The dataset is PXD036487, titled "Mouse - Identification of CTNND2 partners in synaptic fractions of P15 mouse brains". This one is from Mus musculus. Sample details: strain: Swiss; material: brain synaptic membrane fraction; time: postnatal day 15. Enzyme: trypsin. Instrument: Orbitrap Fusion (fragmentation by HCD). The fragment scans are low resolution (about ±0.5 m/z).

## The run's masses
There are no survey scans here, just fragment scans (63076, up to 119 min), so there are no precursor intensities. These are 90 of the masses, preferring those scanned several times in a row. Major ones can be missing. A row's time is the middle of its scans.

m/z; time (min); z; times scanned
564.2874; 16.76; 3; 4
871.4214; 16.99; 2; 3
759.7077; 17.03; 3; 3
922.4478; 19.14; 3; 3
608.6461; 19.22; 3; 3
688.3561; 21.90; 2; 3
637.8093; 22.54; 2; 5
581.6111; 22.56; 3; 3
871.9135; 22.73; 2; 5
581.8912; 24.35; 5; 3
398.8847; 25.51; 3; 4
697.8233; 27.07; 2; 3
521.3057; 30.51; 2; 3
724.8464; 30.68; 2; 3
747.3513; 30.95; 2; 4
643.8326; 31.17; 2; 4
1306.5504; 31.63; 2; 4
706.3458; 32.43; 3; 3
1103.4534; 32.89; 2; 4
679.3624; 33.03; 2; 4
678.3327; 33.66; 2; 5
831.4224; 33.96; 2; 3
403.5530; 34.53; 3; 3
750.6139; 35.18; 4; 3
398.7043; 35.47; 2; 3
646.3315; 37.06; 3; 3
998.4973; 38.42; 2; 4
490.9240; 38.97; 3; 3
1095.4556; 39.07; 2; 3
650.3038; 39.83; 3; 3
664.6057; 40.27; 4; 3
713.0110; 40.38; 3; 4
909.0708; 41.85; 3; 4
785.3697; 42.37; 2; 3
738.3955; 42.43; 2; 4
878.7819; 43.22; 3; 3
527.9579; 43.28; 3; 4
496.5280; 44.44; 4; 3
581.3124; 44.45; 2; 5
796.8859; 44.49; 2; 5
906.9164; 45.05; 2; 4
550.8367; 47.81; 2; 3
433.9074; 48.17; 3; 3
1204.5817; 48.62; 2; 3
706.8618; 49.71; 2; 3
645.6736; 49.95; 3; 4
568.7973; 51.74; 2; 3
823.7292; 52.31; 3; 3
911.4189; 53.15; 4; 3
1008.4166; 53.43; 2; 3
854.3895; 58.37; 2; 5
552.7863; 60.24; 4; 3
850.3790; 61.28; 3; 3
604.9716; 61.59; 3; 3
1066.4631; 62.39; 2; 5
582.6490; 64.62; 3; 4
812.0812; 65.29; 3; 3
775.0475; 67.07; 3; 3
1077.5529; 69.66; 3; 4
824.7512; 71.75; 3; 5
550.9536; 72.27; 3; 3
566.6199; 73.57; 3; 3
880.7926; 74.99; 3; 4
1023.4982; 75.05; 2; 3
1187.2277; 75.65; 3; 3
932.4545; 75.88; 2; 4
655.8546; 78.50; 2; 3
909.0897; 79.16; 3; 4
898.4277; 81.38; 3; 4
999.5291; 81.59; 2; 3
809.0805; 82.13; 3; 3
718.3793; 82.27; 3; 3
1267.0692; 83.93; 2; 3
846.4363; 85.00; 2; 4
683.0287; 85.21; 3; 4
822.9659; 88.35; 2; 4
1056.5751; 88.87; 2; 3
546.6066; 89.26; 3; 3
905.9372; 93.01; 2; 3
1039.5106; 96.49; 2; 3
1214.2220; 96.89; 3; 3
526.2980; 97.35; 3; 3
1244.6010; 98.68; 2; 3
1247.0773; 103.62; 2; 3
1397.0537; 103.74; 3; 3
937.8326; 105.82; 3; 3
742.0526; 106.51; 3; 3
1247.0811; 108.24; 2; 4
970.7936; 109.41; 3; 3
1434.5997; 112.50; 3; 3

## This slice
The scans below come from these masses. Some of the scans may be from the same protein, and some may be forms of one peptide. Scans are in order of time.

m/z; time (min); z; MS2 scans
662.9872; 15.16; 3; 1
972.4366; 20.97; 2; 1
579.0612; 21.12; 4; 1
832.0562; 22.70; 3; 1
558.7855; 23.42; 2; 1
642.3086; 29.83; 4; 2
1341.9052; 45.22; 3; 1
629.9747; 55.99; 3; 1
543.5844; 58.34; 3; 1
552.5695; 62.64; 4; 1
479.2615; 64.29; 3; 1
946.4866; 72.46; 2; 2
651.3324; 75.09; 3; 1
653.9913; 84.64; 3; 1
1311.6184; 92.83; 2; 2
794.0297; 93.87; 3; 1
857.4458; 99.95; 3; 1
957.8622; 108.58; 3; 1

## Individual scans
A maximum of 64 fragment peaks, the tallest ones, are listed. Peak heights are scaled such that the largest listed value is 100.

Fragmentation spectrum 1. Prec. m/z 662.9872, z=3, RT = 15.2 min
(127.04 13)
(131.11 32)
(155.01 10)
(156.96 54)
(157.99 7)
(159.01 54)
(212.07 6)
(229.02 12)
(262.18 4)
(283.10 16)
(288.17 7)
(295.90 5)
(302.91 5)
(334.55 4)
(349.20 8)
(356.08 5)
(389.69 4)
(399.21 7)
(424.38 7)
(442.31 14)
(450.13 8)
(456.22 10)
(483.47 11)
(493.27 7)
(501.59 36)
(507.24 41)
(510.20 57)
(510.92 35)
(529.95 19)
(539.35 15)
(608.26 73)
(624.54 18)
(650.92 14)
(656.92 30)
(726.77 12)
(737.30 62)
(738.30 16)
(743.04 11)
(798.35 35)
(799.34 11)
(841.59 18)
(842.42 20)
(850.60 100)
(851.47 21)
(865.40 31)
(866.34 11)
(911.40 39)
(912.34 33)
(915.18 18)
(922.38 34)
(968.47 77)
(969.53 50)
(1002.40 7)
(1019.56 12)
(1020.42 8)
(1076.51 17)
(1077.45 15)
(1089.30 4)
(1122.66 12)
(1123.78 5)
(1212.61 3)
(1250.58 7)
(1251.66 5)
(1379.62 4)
Interpreted peaks: 262.18 y2, 349.20 y3, 450.13 y4, 507.24 y5, 608.26 y6, 737.30 y7, 865.40 y8, 922.38 y9, 1019.56 y10, 510.20 y10 2+, 1076.51 y11, 850.60 y16 2+, 915.18 y17 2+, 159.01 b2, 288.17 b3, 798.35 b7, 911.40 b8, 456.22 b8 2+, 968.47 b9, 1122.66 b11, 1250.58 b12, 1379.62 b13, 1002.40 y10-NH3, 529.95 y11-H2O 2+, 650.92 y13-H2O 2+, 841.59 y16-H2O 2+, 131.11 a2, 656.92 precursor-H2O 3+, 738.30 y7 13C, 799.34 b7 13C, 866.34 y8 13C, 969.53 b9 13C, 1020.42 y10 13C, 1077.45 y11 13C, 1123.78 b11 13C, 1251.66 b12 13C
Best candidate: SAEPRQELGPGQETGTSSR - 0.99
Source protein: Microtubule cross-linking factor 1 (Mtcl1, Q3UHU5)

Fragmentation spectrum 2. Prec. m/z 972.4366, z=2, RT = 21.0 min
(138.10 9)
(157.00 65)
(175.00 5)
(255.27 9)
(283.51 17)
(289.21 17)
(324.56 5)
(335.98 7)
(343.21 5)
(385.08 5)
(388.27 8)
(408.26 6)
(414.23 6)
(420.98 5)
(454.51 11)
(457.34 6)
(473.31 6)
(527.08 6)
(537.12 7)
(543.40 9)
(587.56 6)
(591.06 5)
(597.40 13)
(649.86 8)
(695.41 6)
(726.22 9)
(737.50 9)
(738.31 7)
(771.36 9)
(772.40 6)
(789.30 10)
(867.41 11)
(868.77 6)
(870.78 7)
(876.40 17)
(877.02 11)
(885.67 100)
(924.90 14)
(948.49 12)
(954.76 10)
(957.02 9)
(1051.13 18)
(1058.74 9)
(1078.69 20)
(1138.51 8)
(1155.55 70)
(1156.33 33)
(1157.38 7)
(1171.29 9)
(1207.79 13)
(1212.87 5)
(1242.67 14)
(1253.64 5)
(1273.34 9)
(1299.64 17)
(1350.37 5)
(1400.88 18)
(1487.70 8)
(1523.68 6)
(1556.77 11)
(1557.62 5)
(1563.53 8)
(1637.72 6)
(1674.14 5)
Interpreted peaks: 289.21 y3, 388.27 y4, 1058.74 y11, 1155.55 y12, 1242.67 y13, 1299.64 y14, 1400.88 y15, 1487.70 y16, 885.67 y20 2+, 457.34 b6, 789.30 b10, 1556.77 b18, 1138.51 y12-NH3, 876.40 y20-H2O 2+, 771.36 b10-H2O, 1637.72 b19-H2O, 157.00 b2-H2O or y1-H2O, 1557.62 b18 13C
Best candidate: SSPGGASTGSPGPGSQEDVGGR - 0.90
Source protein: Microtubule cross-linking factor 1 (Mtcl1, Q3UHU5)

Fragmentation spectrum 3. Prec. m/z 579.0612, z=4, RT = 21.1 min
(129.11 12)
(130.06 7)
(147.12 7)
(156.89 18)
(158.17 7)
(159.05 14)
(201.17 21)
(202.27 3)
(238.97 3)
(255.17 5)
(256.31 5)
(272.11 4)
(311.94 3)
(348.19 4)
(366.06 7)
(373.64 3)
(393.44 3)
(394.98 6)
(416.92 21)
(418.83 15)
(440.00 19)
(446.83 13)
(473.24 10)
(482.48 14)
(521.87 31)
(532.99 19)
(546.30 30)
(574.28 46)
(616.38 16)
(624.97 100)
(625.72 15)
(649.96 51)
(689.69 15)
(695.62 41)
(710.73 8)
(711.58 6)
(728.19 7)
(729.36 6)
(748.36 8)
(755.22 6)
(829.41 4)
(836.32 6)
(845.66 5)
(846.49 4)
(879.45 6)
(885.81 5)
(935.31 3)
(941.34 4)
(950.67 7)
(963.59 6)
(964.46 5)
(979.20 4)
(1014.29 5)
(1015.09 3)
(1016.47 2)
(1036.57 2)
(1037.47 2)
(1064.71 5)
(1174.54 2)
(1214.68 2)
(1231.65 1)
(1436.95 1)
Interpreted peaks: 272.11 y2, 256.31 y5 2+, 710.73 y15 2+, 845.66 y18 2+, 649.96 y20 3+, 695.62 y21 3+, 366.06 b3, 446.83 b8 2+, 963.59 b9, 482.48 b9 2+, 158.17 y1-NH3, 255.17 y2-NH3, 348.19 b3-H2O, 473.24 b9-H2O 2+, 201.17 a2, 1036.57 a10, 416.92 y13 3+ or b12 3+, 532.99 y11 2+ or b10 2+, 624.97 y13 2+ or b12 2+, 574.28 precursor-H2O 4+
Best candidate: DLHTRPATATPSAGRAPTPAAPR picked at isotope +1 - 0.90
Source protein: Microtubule cross-linking factor 1 (Mtcl1, Q3UHU5)

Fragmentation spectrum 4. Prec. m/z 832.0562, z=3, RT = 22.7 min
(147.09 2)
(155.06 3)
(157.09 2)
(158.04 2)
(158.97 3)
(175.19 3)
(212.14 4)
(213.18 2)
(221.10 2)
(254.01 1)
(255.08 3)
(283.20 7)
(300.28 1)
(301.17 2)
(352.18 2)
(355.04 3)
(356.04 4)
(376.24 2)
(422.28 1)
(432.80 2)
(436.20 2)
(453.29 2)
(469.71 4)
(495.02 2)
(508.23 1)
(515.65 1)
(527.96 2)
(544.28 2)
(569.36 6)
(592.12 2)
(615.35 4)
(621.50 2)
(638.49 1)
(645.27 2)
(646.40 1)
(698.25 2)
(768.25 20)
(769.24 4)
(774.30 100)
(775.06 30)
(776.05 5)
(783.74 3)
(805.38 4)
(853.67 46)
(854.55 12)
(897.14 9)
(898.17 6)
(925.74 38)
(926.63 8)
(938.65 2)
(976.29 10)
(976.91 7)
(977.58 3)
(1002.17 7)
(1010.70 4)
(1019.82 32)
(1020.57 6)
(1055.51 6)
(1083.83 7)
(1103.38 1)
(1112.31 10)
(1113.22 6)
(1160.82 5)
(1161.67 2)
Interpreted peaks: 569.36 y5, 938.65 y9, 853.67 y17 2+, 897.14 y18 2+, 925.74 y19 2+, 976.29 y20 2+, 1019.82 y21 2+, 1083.83 y23 2+, 1112.31 y24 2+, 774.30 y25 3+, 645.27 b8, 147.09 a2, 301.17 a4, 768.25 y25-H2O 3+ or y15-NH3 2+
Best candidate: SSPGGASTGSPGPGSQEDVGGRAPPER - 0.99
Source protein: Microtubule cross-linking factor 1 (Mtcl1, Q3UHU5)

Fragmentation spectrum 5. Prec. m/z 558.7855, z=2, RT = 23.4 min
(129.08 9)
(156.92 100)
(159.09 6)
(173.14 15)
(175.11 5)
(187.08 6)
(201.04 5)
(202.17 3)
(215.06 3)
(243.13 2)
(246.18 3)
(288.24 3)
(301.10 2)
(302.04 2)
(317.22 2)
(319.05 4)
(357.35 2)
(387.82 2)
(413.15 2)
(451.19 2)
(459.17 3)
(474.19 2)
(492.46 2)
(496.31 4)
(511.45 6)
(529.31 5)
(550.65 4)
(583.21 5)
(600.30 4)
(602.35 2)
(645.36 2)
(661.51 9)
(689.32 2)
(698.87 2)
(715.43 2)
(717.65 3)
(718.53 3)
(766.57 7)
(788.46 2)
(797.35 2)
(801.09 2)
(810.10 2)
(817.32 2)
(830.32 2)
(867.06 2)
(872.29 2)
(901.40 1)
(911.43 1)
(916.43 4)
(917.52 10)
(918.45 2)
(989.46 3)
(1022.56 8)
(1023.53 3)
Interpreted peaks: 175.11 y1, 246.18 y2, 529.31 y5, 600.30 y6, 715.43 y7, 916.43 y9, 201.04 b2, 288.24 b3, 156.92 y1-H2O, 583.21 y6-NH3, 173.14 a2
Best candidate: SLSNDAPSVAR - 0.99
Source protein: A-kinase anchor protein 6 (Akap6, Q2VEB4)

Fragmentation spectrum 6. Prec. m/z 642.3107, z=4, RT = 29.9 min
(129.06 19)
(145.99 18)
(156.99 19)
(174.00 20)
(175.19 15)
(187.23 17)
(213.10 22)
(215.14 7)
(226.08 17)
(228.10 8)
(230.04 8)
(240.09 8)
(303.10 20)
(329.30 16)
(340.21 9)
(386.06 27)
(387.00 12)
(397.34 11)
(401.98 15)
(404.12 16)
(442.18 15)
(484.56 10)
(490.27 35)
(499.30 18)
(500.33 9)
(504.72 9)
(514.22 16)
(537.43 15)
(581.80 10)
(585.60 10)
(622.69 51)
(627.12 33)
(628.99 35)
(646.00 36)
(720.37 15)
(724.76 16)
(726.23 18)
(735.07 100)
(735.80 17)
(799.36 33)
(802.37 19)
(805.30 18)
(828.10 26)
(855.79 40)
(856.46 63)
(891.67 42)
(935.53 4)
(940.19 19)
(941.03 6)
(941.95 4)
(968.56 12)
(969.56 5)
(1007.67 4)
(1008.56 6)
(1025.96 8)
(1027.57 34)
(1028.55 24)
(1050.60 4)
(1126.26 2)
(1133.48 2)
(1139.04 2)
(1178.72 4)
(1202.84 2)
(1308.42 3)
Interpreted peaks: 802.37 y7, 401.98 y7 2+, 1027.57 y9, 628.99 y11 2+, 735.07 y13 2+, 490.27 y13 3+, 799.36 y15 2+, 855.79 y17 2+, 891.67 y18 2+, 940.19 y19 2+, 627.12 y19 3+, 968.56 y20 2+, 646.00 y20 3+, 1025.96 y21 2+, 174.00 b1, 303.10 b2, 404.12 b3, 499.30 b4-H2O, 1050.60 b22-H2O 2+, 145.99 a1, 156.99 y1-H2O or y2 2+, 1028.55 y9 13C
Best candidate: (ac)-METLNGPAGGGAPDTKPQPAGQHHR - 0.99
Source protein: Microtubule cross-linking factor 1 (Mtcl1, Q3UHU5)

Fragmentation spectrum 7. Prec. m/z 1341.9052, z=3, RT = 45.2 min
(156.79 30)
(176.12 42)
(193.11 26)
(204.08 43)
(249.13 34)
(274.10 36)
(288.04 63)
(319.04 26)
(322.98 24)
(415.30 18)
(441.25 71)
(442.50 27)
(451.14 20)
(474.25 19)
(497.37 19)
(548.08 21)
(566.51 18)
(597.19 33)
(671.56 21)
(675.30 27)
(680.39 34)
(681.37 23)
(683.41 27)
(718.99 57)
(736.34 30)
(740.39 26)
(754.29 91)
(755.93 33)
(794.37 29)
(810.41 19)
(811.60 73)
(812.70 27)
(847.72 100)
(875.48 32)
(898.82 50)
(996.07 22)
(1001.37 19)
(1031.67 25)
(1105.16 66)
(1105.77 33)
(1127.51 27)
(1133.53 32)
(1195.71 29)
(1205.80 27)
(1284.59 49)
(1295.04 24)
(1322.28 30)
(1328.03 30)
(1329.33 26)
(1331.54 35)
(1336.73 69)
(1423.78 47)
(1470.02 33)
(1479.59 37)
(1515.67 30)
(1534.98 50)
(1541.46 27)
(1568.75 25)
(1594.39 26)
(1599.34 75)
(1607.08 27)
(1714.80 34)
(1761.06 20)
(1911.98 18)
Interpreted peaks: 204.08 y2, 319.04 y3, 274.10 y5 2+, 875.48 y8, 1133.53 y10, 718.99 y13 2+, 754.29 y14 2+, 1105.16 y22 2+, 1284.59 y25 2+, 1328.03 y26 2+, 1479.59 y29 2+, 1607.08 y31 2+, 249.13 b2, 597.19 b5, 1195.71 b10, 1001.37 b18 2+, 1295.04 b25 2+, 288.04 b3-H2O, 451.14 b4-H2O, 794.37 b7-NH3, 1568.75 b14-NH3, 1329.33 b26-H2O 2+, 675.30 y12 2+ or y20 3+, 811.60 b7 or y15 2+
Best candidate: FTGYQTIQQQSSSETEGEGGNTADASSEEEGDRVEDGK - 0.90
Source protein: Hepatoma-derived growth factor-related protein 3 (Hdgfl3, Q9JMG7)

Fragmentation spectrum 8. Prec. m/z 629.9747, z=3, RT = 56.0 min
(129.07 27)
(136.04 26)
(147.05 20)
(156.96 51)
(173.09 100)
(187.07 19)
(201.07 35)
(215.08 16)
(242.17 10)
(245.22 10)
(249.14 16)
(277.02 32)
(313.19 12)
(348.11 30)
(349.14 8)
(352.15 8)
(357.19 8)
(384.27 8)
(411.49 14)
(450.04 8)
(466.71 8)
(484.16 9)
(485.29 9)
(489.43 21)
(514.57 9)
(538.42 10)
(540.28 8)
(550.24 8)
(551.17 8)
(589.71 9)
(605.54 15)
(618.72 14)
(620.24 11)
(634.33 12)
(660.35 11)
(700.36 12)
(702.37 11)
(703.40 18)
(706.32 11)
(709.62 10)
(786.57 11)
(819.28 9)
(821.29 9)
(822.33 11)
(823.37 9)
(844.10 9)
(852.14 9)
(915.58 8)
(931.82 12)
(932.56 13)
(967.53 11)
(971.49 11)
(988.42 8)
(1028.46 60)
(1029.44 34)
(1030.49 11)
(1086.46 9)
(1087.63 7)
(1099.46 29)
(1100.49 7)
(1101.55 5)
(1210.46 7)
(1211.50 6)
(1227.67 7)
Interpreted peaks: 147.05 y1, 620.24 y5, 466.71 y8 2+, 1099.46 y10, 550.24 y10 2+, 1227.67 y11, 706.32 y13 2+, 201.07 b2, 348.11 b3, 822.33 b15 2+, 129.07 y1-H2O, 1210.46 y11-NH3, 173.09 a2, 1028.46 y9 or b10, 1100.49 y10 13C, 1211.50 y11-NH3 13C
Best candidate: TVFEALQAPACHENMVK - 0.99
Source protein: AP-2 complex subunit alpha-1 (Ap2a1, P17426)

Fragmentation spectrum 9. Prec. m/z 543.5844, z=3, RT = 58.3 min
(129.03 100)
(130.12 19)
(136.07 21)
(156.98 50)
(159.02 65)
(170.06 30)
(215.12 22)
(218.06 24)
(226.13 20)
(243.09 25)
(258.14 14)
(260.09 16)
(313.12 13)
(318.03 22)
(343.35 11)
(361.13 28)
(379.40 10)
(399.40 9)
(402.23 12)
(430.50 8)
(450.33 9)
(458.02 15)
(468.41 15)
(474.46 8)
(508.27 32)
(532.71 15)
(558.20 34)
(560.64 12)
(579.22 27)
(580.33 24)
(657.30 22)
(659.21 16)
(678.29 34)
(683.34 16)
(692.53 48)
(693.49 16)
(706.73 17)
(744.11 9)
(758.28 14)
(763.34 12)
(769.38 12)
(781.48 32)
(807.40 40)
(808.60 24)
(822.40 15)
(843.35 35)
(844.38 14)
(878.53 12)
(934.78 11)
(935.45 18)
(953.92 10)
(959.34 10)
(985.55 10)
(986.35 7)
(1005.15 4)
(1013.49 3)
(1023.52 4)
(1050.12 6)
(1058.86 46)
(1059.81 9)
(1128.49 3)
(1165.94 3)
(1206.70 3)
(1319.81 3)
Interpreted peaks: 361.13 y3, 508.27 y4, 579.22 y5, 678.29 y6, 807.40 y7, 935.45 y8, 468.41 y8 2+, 692.53 y12 2+, 758.28 y13 2+, 156.98 y1-H2O, 683.34 y12-H2O 2+, 218.06 a2
Best candidate: NMSDDMKEVAFSVR - 0.99
Source protein: Microtubule cross-linking factor 1 (Mtcl1, Q3UHU5)

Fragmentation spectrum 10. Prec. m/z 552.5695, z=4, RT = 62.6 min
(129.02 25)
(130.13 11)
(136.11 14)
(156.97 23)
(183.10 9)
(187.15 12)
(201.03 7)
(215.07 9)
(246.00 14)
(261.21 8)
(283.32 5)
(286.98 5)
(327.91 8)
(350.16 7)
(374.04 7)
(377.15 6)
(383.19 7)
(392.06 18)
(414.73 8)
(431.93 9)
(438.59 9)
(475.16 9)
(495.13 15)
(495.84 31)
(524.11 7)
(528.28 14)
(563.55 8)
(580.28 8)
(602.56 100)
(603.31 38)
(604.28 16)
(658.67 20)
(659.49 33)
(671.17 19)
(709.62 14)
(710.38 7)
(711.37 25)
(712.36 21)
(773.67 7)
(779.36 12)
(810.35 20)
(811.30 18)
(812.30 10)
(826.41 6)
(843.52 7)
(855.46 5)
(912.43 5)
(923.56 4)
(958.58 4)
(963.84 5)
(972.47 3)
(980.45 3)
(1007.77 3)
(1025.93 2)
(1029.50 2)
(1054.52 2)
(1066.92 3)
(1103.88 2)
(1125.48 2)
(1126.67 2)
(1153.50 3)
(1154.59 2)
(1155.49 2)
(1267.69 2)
Interpreted peaks: 261.21 y2, 475.16 y4, 671.17 y6, 912.43 y8, 1126.67 y10, 524.11 b4, 377.15 b7 2+, 129.02 y1-H2O, 1007.77 y9-H2O, 136.11 imm(Y)
Best candidate: FRYGGTAQSLTLKLPVTINK - 0.90
Source protein: AP-2 complex subunit alpha-1 (Ap2a1, P17426)

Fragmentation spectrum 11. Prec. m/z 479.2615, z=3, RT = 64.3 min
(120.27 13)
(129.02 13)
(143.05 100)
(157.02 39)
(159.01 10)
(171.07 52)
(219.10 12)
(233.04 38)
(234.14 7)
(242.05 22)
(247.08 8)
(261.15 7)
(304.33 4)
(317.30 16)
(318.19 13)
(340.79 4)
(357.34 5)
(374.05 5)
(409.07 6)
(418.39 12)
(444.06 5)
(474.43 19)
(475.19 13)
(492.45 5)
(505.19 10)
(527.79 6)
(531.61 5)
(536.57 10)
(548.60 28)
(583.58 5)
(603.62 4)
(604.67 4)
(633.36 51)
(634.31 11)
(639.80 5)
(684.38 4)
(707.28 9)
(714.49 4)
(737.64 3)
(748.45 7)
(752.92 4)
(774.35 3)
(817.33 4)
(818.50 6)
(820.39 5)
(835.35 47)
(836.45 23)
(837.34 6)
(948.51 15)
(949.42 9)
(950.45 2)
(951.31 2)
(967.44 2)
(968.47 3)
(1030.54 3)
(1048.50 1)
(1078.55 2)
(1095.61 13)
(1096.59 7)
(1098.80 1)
Interpreted peaks: 633.36 y5, 317.30 y5 2+, 748.45 y6, 835.35 y7, 418.39 y7 2+, 948.51 y8, 1095.61 y9, 548.60 y9 2+, 171.07 b2, 242.05 b3, 536.57 b10 2+, 129.02 y1-H2O, 233.04 y2-NH3, 817.33 y7-H2O, 1078.55 y9-NH3, 527.79 b10-H2O 2+, 143.05 a2, 634.31 y5 13C, 836.45 y7 13C, 949.42 y8 13C, 1096.59 y9 13C
Best candidate: GLAVFISDIRNCK - 0.99
Source protein: AP-2 complex subunit alpha-1 (Ap2a1, P17426) (or a close relative)

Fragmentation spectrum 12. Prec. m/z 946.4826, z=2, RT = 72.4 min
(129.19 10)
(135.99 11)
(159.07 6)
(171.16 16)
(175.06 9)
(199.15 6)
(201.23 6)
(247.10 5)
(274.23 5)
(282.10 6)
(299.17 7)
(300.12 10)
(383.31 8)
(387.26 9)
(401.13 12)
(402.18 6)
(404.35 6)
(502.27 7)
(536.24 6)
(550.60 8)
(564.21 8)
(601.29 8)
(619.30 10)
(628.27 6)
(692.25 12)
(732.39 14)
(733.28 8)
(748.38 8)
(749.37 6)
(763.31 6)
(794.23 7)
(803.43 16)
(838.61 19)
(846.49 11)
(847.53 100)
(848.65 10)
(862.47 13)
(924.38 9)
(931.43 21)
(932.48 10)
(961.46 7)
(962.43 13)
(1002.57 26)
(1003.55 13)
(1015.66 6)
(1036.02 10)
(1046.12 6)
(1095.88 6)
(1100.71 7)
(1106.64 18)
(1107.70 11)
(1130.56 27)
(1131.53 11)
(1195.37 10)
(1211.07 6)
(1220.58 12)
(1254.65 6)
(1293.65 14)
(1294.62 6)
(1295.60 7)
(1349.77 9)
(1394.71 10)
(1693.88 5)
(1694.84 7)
Interpreted peaks: 175.06 y1, 274.23 y2, 387.26 y3, 502.27 y4, 601.29 y5, 732.39 y6, 803.43 y7, 931.43 y8, 1002.57 y9, 1130.56 y10, 1293.65 y11, 1394.71 y12, 1693.88 y15, 847.53 y15 2+, 199.15 b2, 383.31 b4, 961.46 b9, 838.61 y15-H2O 2+, 171.16 a2, 135.99 imm(Y), 733.28 y6 13C, 932.48 y8 13C, 1003.55 y9 13C, 1131.53 y10 13C, 1294.62 y11 13C
Best candidate: VVPSDTYQAQAMVDIVR - 0.99
Source protein: Metabotropic glutamate receptor 4 (Grm4, Q68EF4)

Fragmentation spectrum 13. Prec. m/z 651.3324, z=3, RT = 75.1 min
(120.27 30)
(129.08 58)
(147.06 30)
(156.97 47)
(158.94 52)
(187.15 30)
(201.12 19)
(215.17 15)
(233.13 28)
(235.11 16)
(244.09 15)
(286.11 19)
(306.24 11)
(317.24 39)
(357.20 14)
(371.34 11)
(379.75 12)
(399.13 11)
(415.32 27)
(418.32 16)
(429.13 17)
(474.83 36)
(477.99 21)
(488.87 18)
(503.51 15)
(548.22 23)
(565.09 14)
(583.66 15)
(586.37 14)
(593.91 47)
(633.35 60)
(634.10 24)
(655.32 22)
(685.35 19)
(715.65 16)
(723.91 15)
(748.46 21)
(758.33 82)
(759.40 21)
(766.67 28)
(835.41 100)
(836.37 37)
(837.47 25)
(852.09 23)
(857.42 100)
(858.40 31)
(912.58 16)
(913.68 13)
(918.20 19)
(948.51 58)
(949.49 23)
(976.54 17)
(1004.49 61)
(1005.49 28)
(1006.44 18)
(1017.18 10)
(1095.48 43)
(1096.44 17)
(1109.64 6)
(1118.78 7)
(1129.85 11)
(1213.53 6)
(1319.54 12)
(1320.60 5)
Against scan 11, this peptide measures about 516.21 Da heavier. Shared peaks include scan 11's y5, y5 2+, y6, y7, y7 2+, y8, y9 and y9 2+. Moved by the same mass: scan 11's b3 to 758.33 (b8 here).
Interpreted peaks: 147.06 y1, 633.35 y5, 317.24 y5 2+, 748.46 y6, 835.41 y7, 418.32 y7 2+, 948.51 y8, 474.83 y8 2+, 1095.48 y9, 548.22 y9 2+, 399.13 y10 3+, 758.33 b8, 379.75 b8 2+, 857.42 b9, 429.13 b9 2+, 1004.49 b10, 1319.54 b13, 852.09 b16 2+, 129.08 y1-H2O, 233.13 y2-NH3, 593.91 b12-H2O 2+ or y16 3+, 120.27 imm(F), 759.40 b8 13C, 836.37 y7 13C, 858.40 b9 13C, 949.49 y8 13C, 1005.49 b10 13C, 1096.44 y9 13C, 1320.60 b13 13C
Best candidate: GDGMRGLAVFISDIRNCK - 0.90
Source protein: AP-2 complex subunit alpha-1 (Ap2a1, P17426) (or a close relative)

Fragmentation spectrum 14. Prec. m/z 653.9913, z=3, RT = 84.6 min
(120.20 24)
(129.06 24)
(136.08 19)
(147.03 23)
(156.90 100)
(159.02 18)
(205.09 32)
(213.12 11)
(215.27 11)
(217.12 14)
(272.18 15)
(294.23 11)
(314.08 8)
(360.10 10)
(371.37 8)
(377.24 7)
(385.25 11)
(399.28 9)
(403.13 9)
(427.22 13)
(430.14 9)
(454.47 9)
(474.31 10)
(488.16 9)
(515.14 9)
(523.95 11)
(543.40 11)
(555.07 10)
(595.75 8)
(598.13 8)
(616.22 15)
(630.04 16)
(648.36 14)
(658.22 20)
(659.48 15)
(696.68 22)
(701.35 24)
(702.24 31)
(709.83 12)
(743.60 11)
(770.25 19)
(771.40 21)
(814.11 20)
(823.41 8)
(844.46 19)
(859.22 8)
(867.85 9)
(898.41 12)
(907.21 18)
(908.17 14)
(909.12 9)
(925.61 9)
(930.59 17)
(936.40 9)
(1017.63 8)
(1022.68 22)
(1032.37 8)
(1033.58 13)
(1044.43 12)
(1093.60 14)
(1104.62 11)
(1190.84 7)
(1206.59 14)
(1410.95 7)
Interpreted peaks: 147.03 y1, 294.23 y2, 658.22 y5, 771.40 y6, 1022.68 y8, 1093.60 y9, 1206.59 y10, 770.25 y13 2+, 814.11 y14 2+, 907.21 y16 2+, 205.09 b2, 129.06 y1-H2O, 377.24 y6-H2O 2+, 743.60 b14-H2O 2+, 403.13 b4-H2O or y10 3+, 648.36 precursor-H2O 3+, 136.08 imm(Y)
Best candidate: FGESFSVLANHINSYFK - 0.99
Source protein: Calcium-independent phospholipase A2-gamma (Pnpla8, Q8K1N1)

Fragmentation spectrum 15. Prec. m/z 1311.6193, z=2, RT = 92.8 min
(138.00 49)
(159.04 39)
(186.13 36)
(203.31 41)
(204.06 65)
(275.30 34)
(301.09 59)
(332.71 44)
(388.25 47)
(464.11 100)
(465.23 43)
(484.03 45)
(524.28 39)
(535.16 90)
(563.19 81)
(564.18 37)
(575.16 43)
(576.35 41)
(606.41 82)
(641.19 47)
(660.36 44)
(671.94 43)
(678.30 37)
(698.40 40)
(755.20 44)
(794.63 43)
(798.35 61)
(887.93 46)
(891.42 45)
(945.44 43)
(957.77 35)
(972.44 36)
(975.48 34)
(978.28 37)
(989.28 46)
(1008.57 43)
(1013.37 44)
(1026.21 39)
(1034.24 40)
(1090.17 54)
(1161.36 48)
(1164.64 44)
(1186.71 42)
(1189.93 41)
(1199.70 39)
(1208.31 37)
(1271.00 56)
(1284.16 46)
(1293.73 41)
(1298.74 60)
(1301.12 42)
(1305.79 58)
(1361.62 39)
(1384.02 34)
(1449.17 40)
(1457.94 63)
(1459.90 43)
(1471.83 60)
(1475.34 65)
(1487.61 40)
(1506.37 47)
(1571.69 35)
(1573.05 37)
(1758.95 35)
Interpreted peaks: 388.25 y3, 535.16 y4, 606.41 y5, 891.42 y8, 1164.64 y11, 1471.83 y14, 1758.95 y17, 301.09 b2, 464.11 b3, 563.19 b4, 465.23 b3 13C, 564.18 b4 13C
Best candidate: WNYVSTLASEGSYGESGVEAFIQK - 0.99
Source protein: Metabotropic glutamate receptor 4 (Grm4, Q68EF4)

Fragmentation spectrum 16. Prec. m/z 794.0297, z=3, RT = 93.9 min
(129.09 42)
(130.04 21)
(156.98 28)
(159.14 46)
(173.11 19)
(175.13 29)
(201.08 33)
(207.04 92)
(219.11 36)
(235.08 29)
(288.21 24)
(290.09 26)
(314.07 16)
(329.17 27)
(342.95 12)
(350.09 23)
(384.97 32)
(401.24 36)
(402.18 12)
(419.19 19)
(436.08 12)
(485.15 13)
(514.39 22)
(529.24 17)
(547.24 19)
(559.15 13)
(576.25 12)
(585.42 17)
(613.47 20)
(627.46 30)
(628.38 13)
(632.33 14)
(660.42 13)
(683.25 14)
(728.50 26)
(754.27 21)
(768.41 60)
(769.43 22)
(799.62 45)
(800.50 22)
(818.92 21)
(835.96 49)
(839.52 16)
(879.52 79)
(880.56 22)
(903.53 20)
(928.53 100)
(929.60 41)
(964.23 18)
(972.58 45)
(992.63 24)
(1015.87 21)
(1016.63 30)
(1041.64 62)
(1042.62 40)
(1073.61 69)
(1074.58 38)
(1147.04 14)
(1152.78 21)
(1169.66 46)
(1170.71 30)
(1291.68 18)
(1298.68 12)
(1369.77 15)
Interpreted peaks: 175.13 y1, 288.21 y2, 401.24 y3, 201.08 y3 2+, 627.46 y5, 903.53 y7, 1291.68 y10, 754.27 y12 2+, 835.96 y13 2+, 879.52 y14 2+, 972.58 y15 2+, 1015.87 y16 2+, 1073.61 y17 2+, 1147.04 y18 2+, 235.08 b2, 350.09 b3, 419.19 b4-H2O, 207.04 a2, 159.14 imm(W), 402.18 y3 13C, 628.38 y5 13C
Best candidate: SFDSWSYSEMEKEFPELIR - 0.99
Source protein: A-kinase anchor protein 6 (Akap6, Q2VEB4)

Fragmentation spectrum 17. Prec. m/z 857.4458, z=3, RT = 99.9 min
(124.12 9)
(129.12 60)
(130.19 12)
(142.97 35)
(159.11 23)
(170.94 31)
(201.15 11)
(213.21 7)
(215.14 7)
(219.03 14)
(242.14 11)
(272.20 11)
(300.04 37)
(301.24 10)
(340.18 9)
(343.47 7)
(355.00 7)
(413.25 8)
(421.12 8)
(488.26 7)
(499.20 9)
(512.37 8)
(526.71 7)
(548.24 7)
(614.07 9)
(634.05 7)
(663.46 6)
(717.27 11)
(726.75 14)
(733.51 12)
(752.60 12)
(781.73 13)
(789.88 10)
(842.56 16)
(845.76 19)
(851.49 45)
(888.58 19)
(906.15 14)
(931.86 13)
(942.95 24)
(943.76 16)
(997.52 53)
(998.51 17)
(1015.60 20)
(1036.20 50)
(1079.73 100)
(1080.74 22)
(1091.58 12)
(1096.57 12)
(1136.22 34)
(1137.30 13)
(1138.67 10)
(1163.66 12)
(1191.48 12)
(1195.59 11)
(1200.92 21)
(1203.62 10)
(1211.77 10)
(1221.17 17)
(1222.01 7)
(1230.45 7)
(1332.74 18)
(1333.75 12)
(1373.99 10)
Interpreted peaks: 997.52 y9, 499.20 y9 2+, 1096.57 y10, 1195.59 y11, 1332.74 y12, 942.95 y18 2+, 1036.20 y20 2+, 1079.73 y21 2+, 1136.22 y22 2+, 1200.92 y23 2+, 170.94 b2, 300.04 b3, 413.25 b4, 215.14 y2-NH3, 142.97 a2, 272.20 a3, 851.49 precursor-H2O 3+, 998.51 y9 13C, 1333.75 y12 13C
Best candidate: AVEISGEGDPLGIHVVPFFSSLSGR - 0.90
Source protein: Partitioning defective 3 homolog B (Pard3b, Q9CSB4)

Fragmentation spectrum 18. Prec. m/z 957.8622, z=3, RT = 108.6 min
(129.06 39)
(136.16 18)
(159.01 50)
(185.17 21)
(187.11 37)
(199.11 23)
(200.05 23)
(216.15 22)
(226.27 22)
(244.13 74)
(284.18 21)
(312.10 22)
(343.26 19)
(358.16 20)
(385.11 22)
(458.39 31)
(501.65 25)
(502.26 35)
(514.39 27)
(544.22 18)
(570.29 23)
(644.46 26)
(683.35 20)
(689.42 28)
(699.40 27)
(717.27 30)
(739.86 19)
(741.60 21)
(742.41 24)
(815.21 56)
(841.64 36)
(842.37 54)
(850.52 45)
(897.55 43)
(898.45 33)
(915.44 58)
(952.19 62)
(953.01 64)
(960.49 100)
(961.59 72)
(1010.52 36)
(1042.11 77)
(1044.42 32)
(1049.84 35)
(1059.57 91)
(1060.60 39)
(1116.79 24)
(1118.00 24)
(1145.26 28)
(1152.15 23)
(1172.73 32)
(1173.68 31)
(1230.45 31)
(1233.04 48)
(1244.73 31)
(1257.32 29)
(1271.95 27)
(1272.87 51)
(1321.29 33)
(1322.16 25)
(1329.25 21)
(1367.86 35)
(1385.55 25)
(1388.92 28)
Interpreted peaks: 244.13 y2, 343.26 y3, 570.29 y6, 683.35 y7, 960.49 y10, 1059.57 y11, 1172.73 y12, 1049.84 y21 2+, 1271.95 y25 2+, 915.44 y27 3+, 216.15 b2, 514.39 b5, 815.21 b15 2+, 850.52 b16 2+, 129.06 y1-H2O, 199.11 b2-NH3, 312.10 b3-NH3, 952.19 precursor-H2O 3+, 136.16 imm(Y), 961.59 y10 13C, 1060.60 y11 13C
Best candidate: QSIANFLSRPTEGVQALVGGYIGGLVPK - 0.90
Source protein: Calcium-independent phospholipase A2-gamma (Pnpla8, Q8K1N1)

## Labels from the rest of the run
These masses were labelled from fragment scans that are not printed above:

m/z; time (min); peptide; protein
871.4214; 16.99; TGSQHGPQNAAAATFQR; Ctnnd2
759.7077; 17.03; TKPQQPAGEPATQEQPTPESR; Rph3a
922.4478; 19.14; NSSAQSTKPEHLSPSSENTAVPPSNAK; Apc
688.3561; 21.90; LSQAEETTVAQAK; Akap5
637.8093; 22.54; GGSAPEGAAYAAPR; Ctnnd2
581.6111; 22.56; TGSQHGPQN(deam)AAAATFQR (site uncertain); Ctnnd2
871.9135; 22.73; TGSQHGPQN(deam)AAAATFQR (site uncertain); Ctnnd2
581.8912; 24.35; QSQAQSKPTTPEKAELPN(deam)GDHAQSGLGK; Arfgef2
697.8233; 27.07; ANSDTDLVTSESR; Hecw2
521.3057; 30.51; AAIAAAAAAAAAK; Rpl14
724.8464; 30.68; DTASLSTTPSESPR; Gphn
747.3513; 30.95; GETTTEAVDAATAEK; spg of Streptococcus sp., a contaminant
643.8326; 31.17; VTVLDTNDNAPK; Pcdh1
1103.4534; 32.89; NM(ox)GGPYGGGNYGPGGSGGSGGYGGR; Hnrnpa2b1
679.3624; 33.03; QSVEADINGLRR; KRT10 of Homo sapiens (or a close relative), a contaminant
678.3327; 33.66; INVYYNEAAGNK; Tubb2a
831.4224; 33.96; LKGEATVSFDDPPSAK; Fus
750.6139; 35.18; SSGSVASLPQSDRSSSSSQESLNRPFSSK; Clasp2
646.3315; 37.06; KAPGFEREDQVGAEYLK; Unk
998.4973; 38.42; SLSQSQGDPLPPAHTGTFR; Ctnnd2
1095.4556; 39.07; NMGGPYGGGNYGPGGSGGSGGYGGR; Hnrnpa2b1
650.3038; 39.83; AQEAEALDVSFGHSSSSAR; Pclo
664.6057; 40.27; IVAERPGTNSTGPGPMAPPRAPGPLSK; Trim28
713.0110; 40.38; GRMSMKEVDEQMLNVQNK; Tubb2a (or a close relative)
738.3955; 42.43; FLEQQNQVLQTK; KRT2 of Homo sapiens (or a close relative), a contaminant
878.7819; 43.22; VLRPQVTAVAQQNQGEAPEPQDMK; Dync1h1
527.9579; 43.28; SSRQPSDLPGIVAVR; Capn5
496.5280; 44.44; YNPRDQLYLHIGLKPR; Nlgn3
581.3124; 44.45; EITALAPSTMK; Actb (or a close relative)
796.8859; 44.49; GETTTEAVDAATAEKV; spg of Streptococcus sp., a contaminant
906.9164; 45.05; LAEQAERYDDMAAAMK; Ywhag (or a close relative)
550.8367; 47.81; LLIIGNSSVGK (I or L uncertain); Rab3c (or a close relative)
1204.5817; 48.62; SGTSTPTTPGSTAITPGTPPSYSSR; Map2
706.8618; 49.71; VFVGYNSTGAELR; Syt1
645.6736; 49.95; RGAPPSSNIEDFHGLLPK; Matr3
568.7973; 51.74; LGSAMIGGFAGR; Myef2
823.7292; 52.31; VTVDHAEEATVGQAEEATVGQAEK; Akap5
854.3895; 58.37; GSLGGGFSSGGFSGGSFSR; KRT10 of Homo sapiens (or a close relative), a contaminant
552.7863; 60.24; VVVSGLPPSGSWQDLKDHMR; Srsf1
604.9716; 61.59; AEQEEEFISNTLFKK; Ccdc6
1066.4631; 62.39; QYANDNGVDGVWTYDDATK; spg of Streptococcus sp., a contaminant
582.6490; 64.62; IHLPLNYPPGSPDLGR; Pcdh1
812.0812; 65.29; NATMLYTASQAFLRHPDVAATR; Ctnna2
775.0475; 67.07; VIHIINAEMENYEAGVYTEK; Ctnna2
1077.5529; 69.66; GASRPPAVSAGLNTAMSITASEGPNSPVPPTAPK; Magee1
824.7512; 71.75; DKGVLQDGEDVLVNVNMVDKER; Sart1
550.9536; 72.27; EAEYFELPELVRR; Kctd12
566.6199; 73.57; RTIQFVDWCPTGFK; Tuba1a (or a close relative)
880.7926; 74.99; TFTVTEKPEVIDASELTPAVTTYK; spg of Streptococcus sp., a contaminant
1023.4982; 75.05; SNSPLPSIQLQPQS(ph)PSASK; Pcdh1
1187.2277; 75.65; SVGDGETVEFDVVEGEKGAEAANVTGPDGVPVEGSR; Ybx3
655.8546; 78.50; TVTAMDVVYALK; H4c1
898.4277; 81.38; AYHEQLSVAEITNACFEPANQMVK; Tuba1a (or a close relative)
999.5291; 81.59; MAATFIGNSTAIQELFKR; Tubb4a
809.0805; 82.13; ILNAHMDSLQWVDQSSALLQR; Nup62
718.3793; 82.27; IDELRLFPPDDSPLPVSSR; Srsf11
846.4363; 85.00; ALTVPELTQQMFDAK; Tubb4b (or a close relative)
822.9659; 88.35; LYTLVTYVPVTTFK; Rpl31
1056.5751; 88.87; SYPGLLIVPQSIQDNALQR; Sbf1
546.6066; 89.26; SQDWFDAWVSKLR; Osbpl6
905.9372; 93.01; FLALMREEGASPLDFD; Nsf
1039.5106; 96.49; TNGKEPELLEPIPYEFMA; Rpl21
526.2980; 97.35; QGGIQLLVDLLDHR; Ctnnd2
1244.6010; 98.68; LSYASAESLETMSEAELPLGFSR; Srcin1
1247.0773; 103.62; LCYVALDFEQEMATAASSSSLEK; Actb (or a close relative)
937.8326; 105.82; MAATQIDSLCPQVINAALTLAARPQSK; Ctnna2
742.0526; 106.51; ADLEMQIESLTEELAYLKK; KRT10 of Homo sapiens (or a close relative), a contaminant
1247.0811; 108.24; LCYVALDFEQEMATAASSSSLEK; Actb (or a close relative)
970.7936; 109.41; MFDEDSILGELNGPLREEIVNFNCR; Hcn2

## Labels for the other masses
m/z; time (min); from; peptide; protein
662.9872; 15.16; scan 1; SAEPRQELGPGQETGTSSR; Mtcl1
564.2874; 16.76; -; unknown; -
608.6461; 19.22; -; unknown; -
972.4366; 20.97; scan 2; SSPGGASTGSPGPGSQEDVGGR; Mtcl1
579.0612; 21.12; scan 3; DLHTRPATATPSAGRAPTPAAPR picked at isotope +1; Mtcl1
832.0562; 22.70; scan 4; SSPGGASTGSPGPGSQEDVGGRAPPER; Mtcl1
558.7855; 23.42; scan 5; SLSNDAPSVAR; Akap6
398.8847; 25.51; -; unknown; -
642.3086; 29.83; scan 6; (ac)-METLNGPAGGGAPDTKPQPAGQHHR; Mtcl1
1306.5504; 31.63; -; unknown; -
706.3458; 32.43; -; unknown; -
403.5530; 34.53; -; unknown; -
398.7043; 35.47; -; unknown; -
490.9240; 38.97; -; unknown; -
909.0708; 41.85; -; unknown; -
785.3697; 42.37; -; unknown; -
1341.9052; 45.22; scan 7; FTGYQTIQQQSSSETEGEGGNTADASSEEEGDRVEDGK; Hdgfl3
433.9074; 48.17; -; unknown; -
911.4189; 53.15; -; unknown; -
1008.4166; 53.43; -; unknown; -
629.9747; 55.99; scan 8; TVFEALQAPACHENMVK; Ap2a1
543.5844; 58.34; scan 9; NMSDDMKEVAFSVR; Mtcl1
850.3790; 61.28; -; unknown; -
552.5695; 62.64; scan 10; FRYGGTAQSLTLKLPVTINK; Ap2a1
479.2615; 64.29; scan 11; GLAVFISDIRNCK; Ap2a1 (or a close relative)
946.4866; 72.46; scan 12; VVPSDTYQAQAMVDIVR; Grm4
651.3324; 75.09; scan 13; GDGMRGLAVFISDIRNCK; Ap2a1 (or a close relative)
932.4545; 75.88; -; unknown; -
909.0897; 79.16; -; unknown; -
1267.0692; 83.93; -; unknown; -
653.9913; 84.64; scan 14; FGESFSVLANHINSYFK; Pnpla8
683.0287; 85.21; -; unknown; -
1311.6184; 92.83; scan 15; WNYVSTLASEGSYGESGVEAFIQK; Grm4
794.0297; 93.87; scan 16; SFDSWSYSEMEKEFPELIR; Akap6
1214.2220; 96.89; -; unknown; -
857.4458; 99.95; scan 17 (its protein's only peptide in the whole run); AVEISGEGDPLGIHVVPFFSSLSGR; Pard3b (rests on one peptide)
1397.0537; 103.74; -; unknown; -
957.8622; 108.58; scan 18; QSIANFLSRPTEGVQALVGGYIGGLVPK; Pnpla8
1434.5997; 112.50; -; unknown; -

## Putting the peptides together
- Scans 1, 2, 3, 4, 6 and 9: 6 peptides of Microtubule cross-linking factor 1 (Mtcl1, Q3UHU5). These scans cover residues 1-25, 51-73, 276-302, 1592-1605 and 1778-1796 of its 1945 residues.
- Scans 5 and 16: 2 peptides of A-kinase anchor protein 6 (Akap6, Q2VEB4). These scans cover residues 254-272 and 1998-2008 of its 2308 residues.
- Scans 8, 10, 11 and 13: 4 peptides of AP-2 complex subunit alpha-1 (Ap2a1, P17426). These scans cover residues 7-24, 482-498 and 844-863 of its 977 residues. 2 of the peptides could also come from a close relative.
- Scans 12 and 15: 2 peptides of Metabotropic glutamate receptor 4 (Grm4, Q68EF4). These scans cover residues 198-214 and 218-241 of its 912 residues.
- Scans 14 and 18: 2 peptides of Calcium-independent phospholipase A2-gamma (Pnpla8, Q8K1N1). These scans cover residues 198-214 and 279-306 of its 776 residues.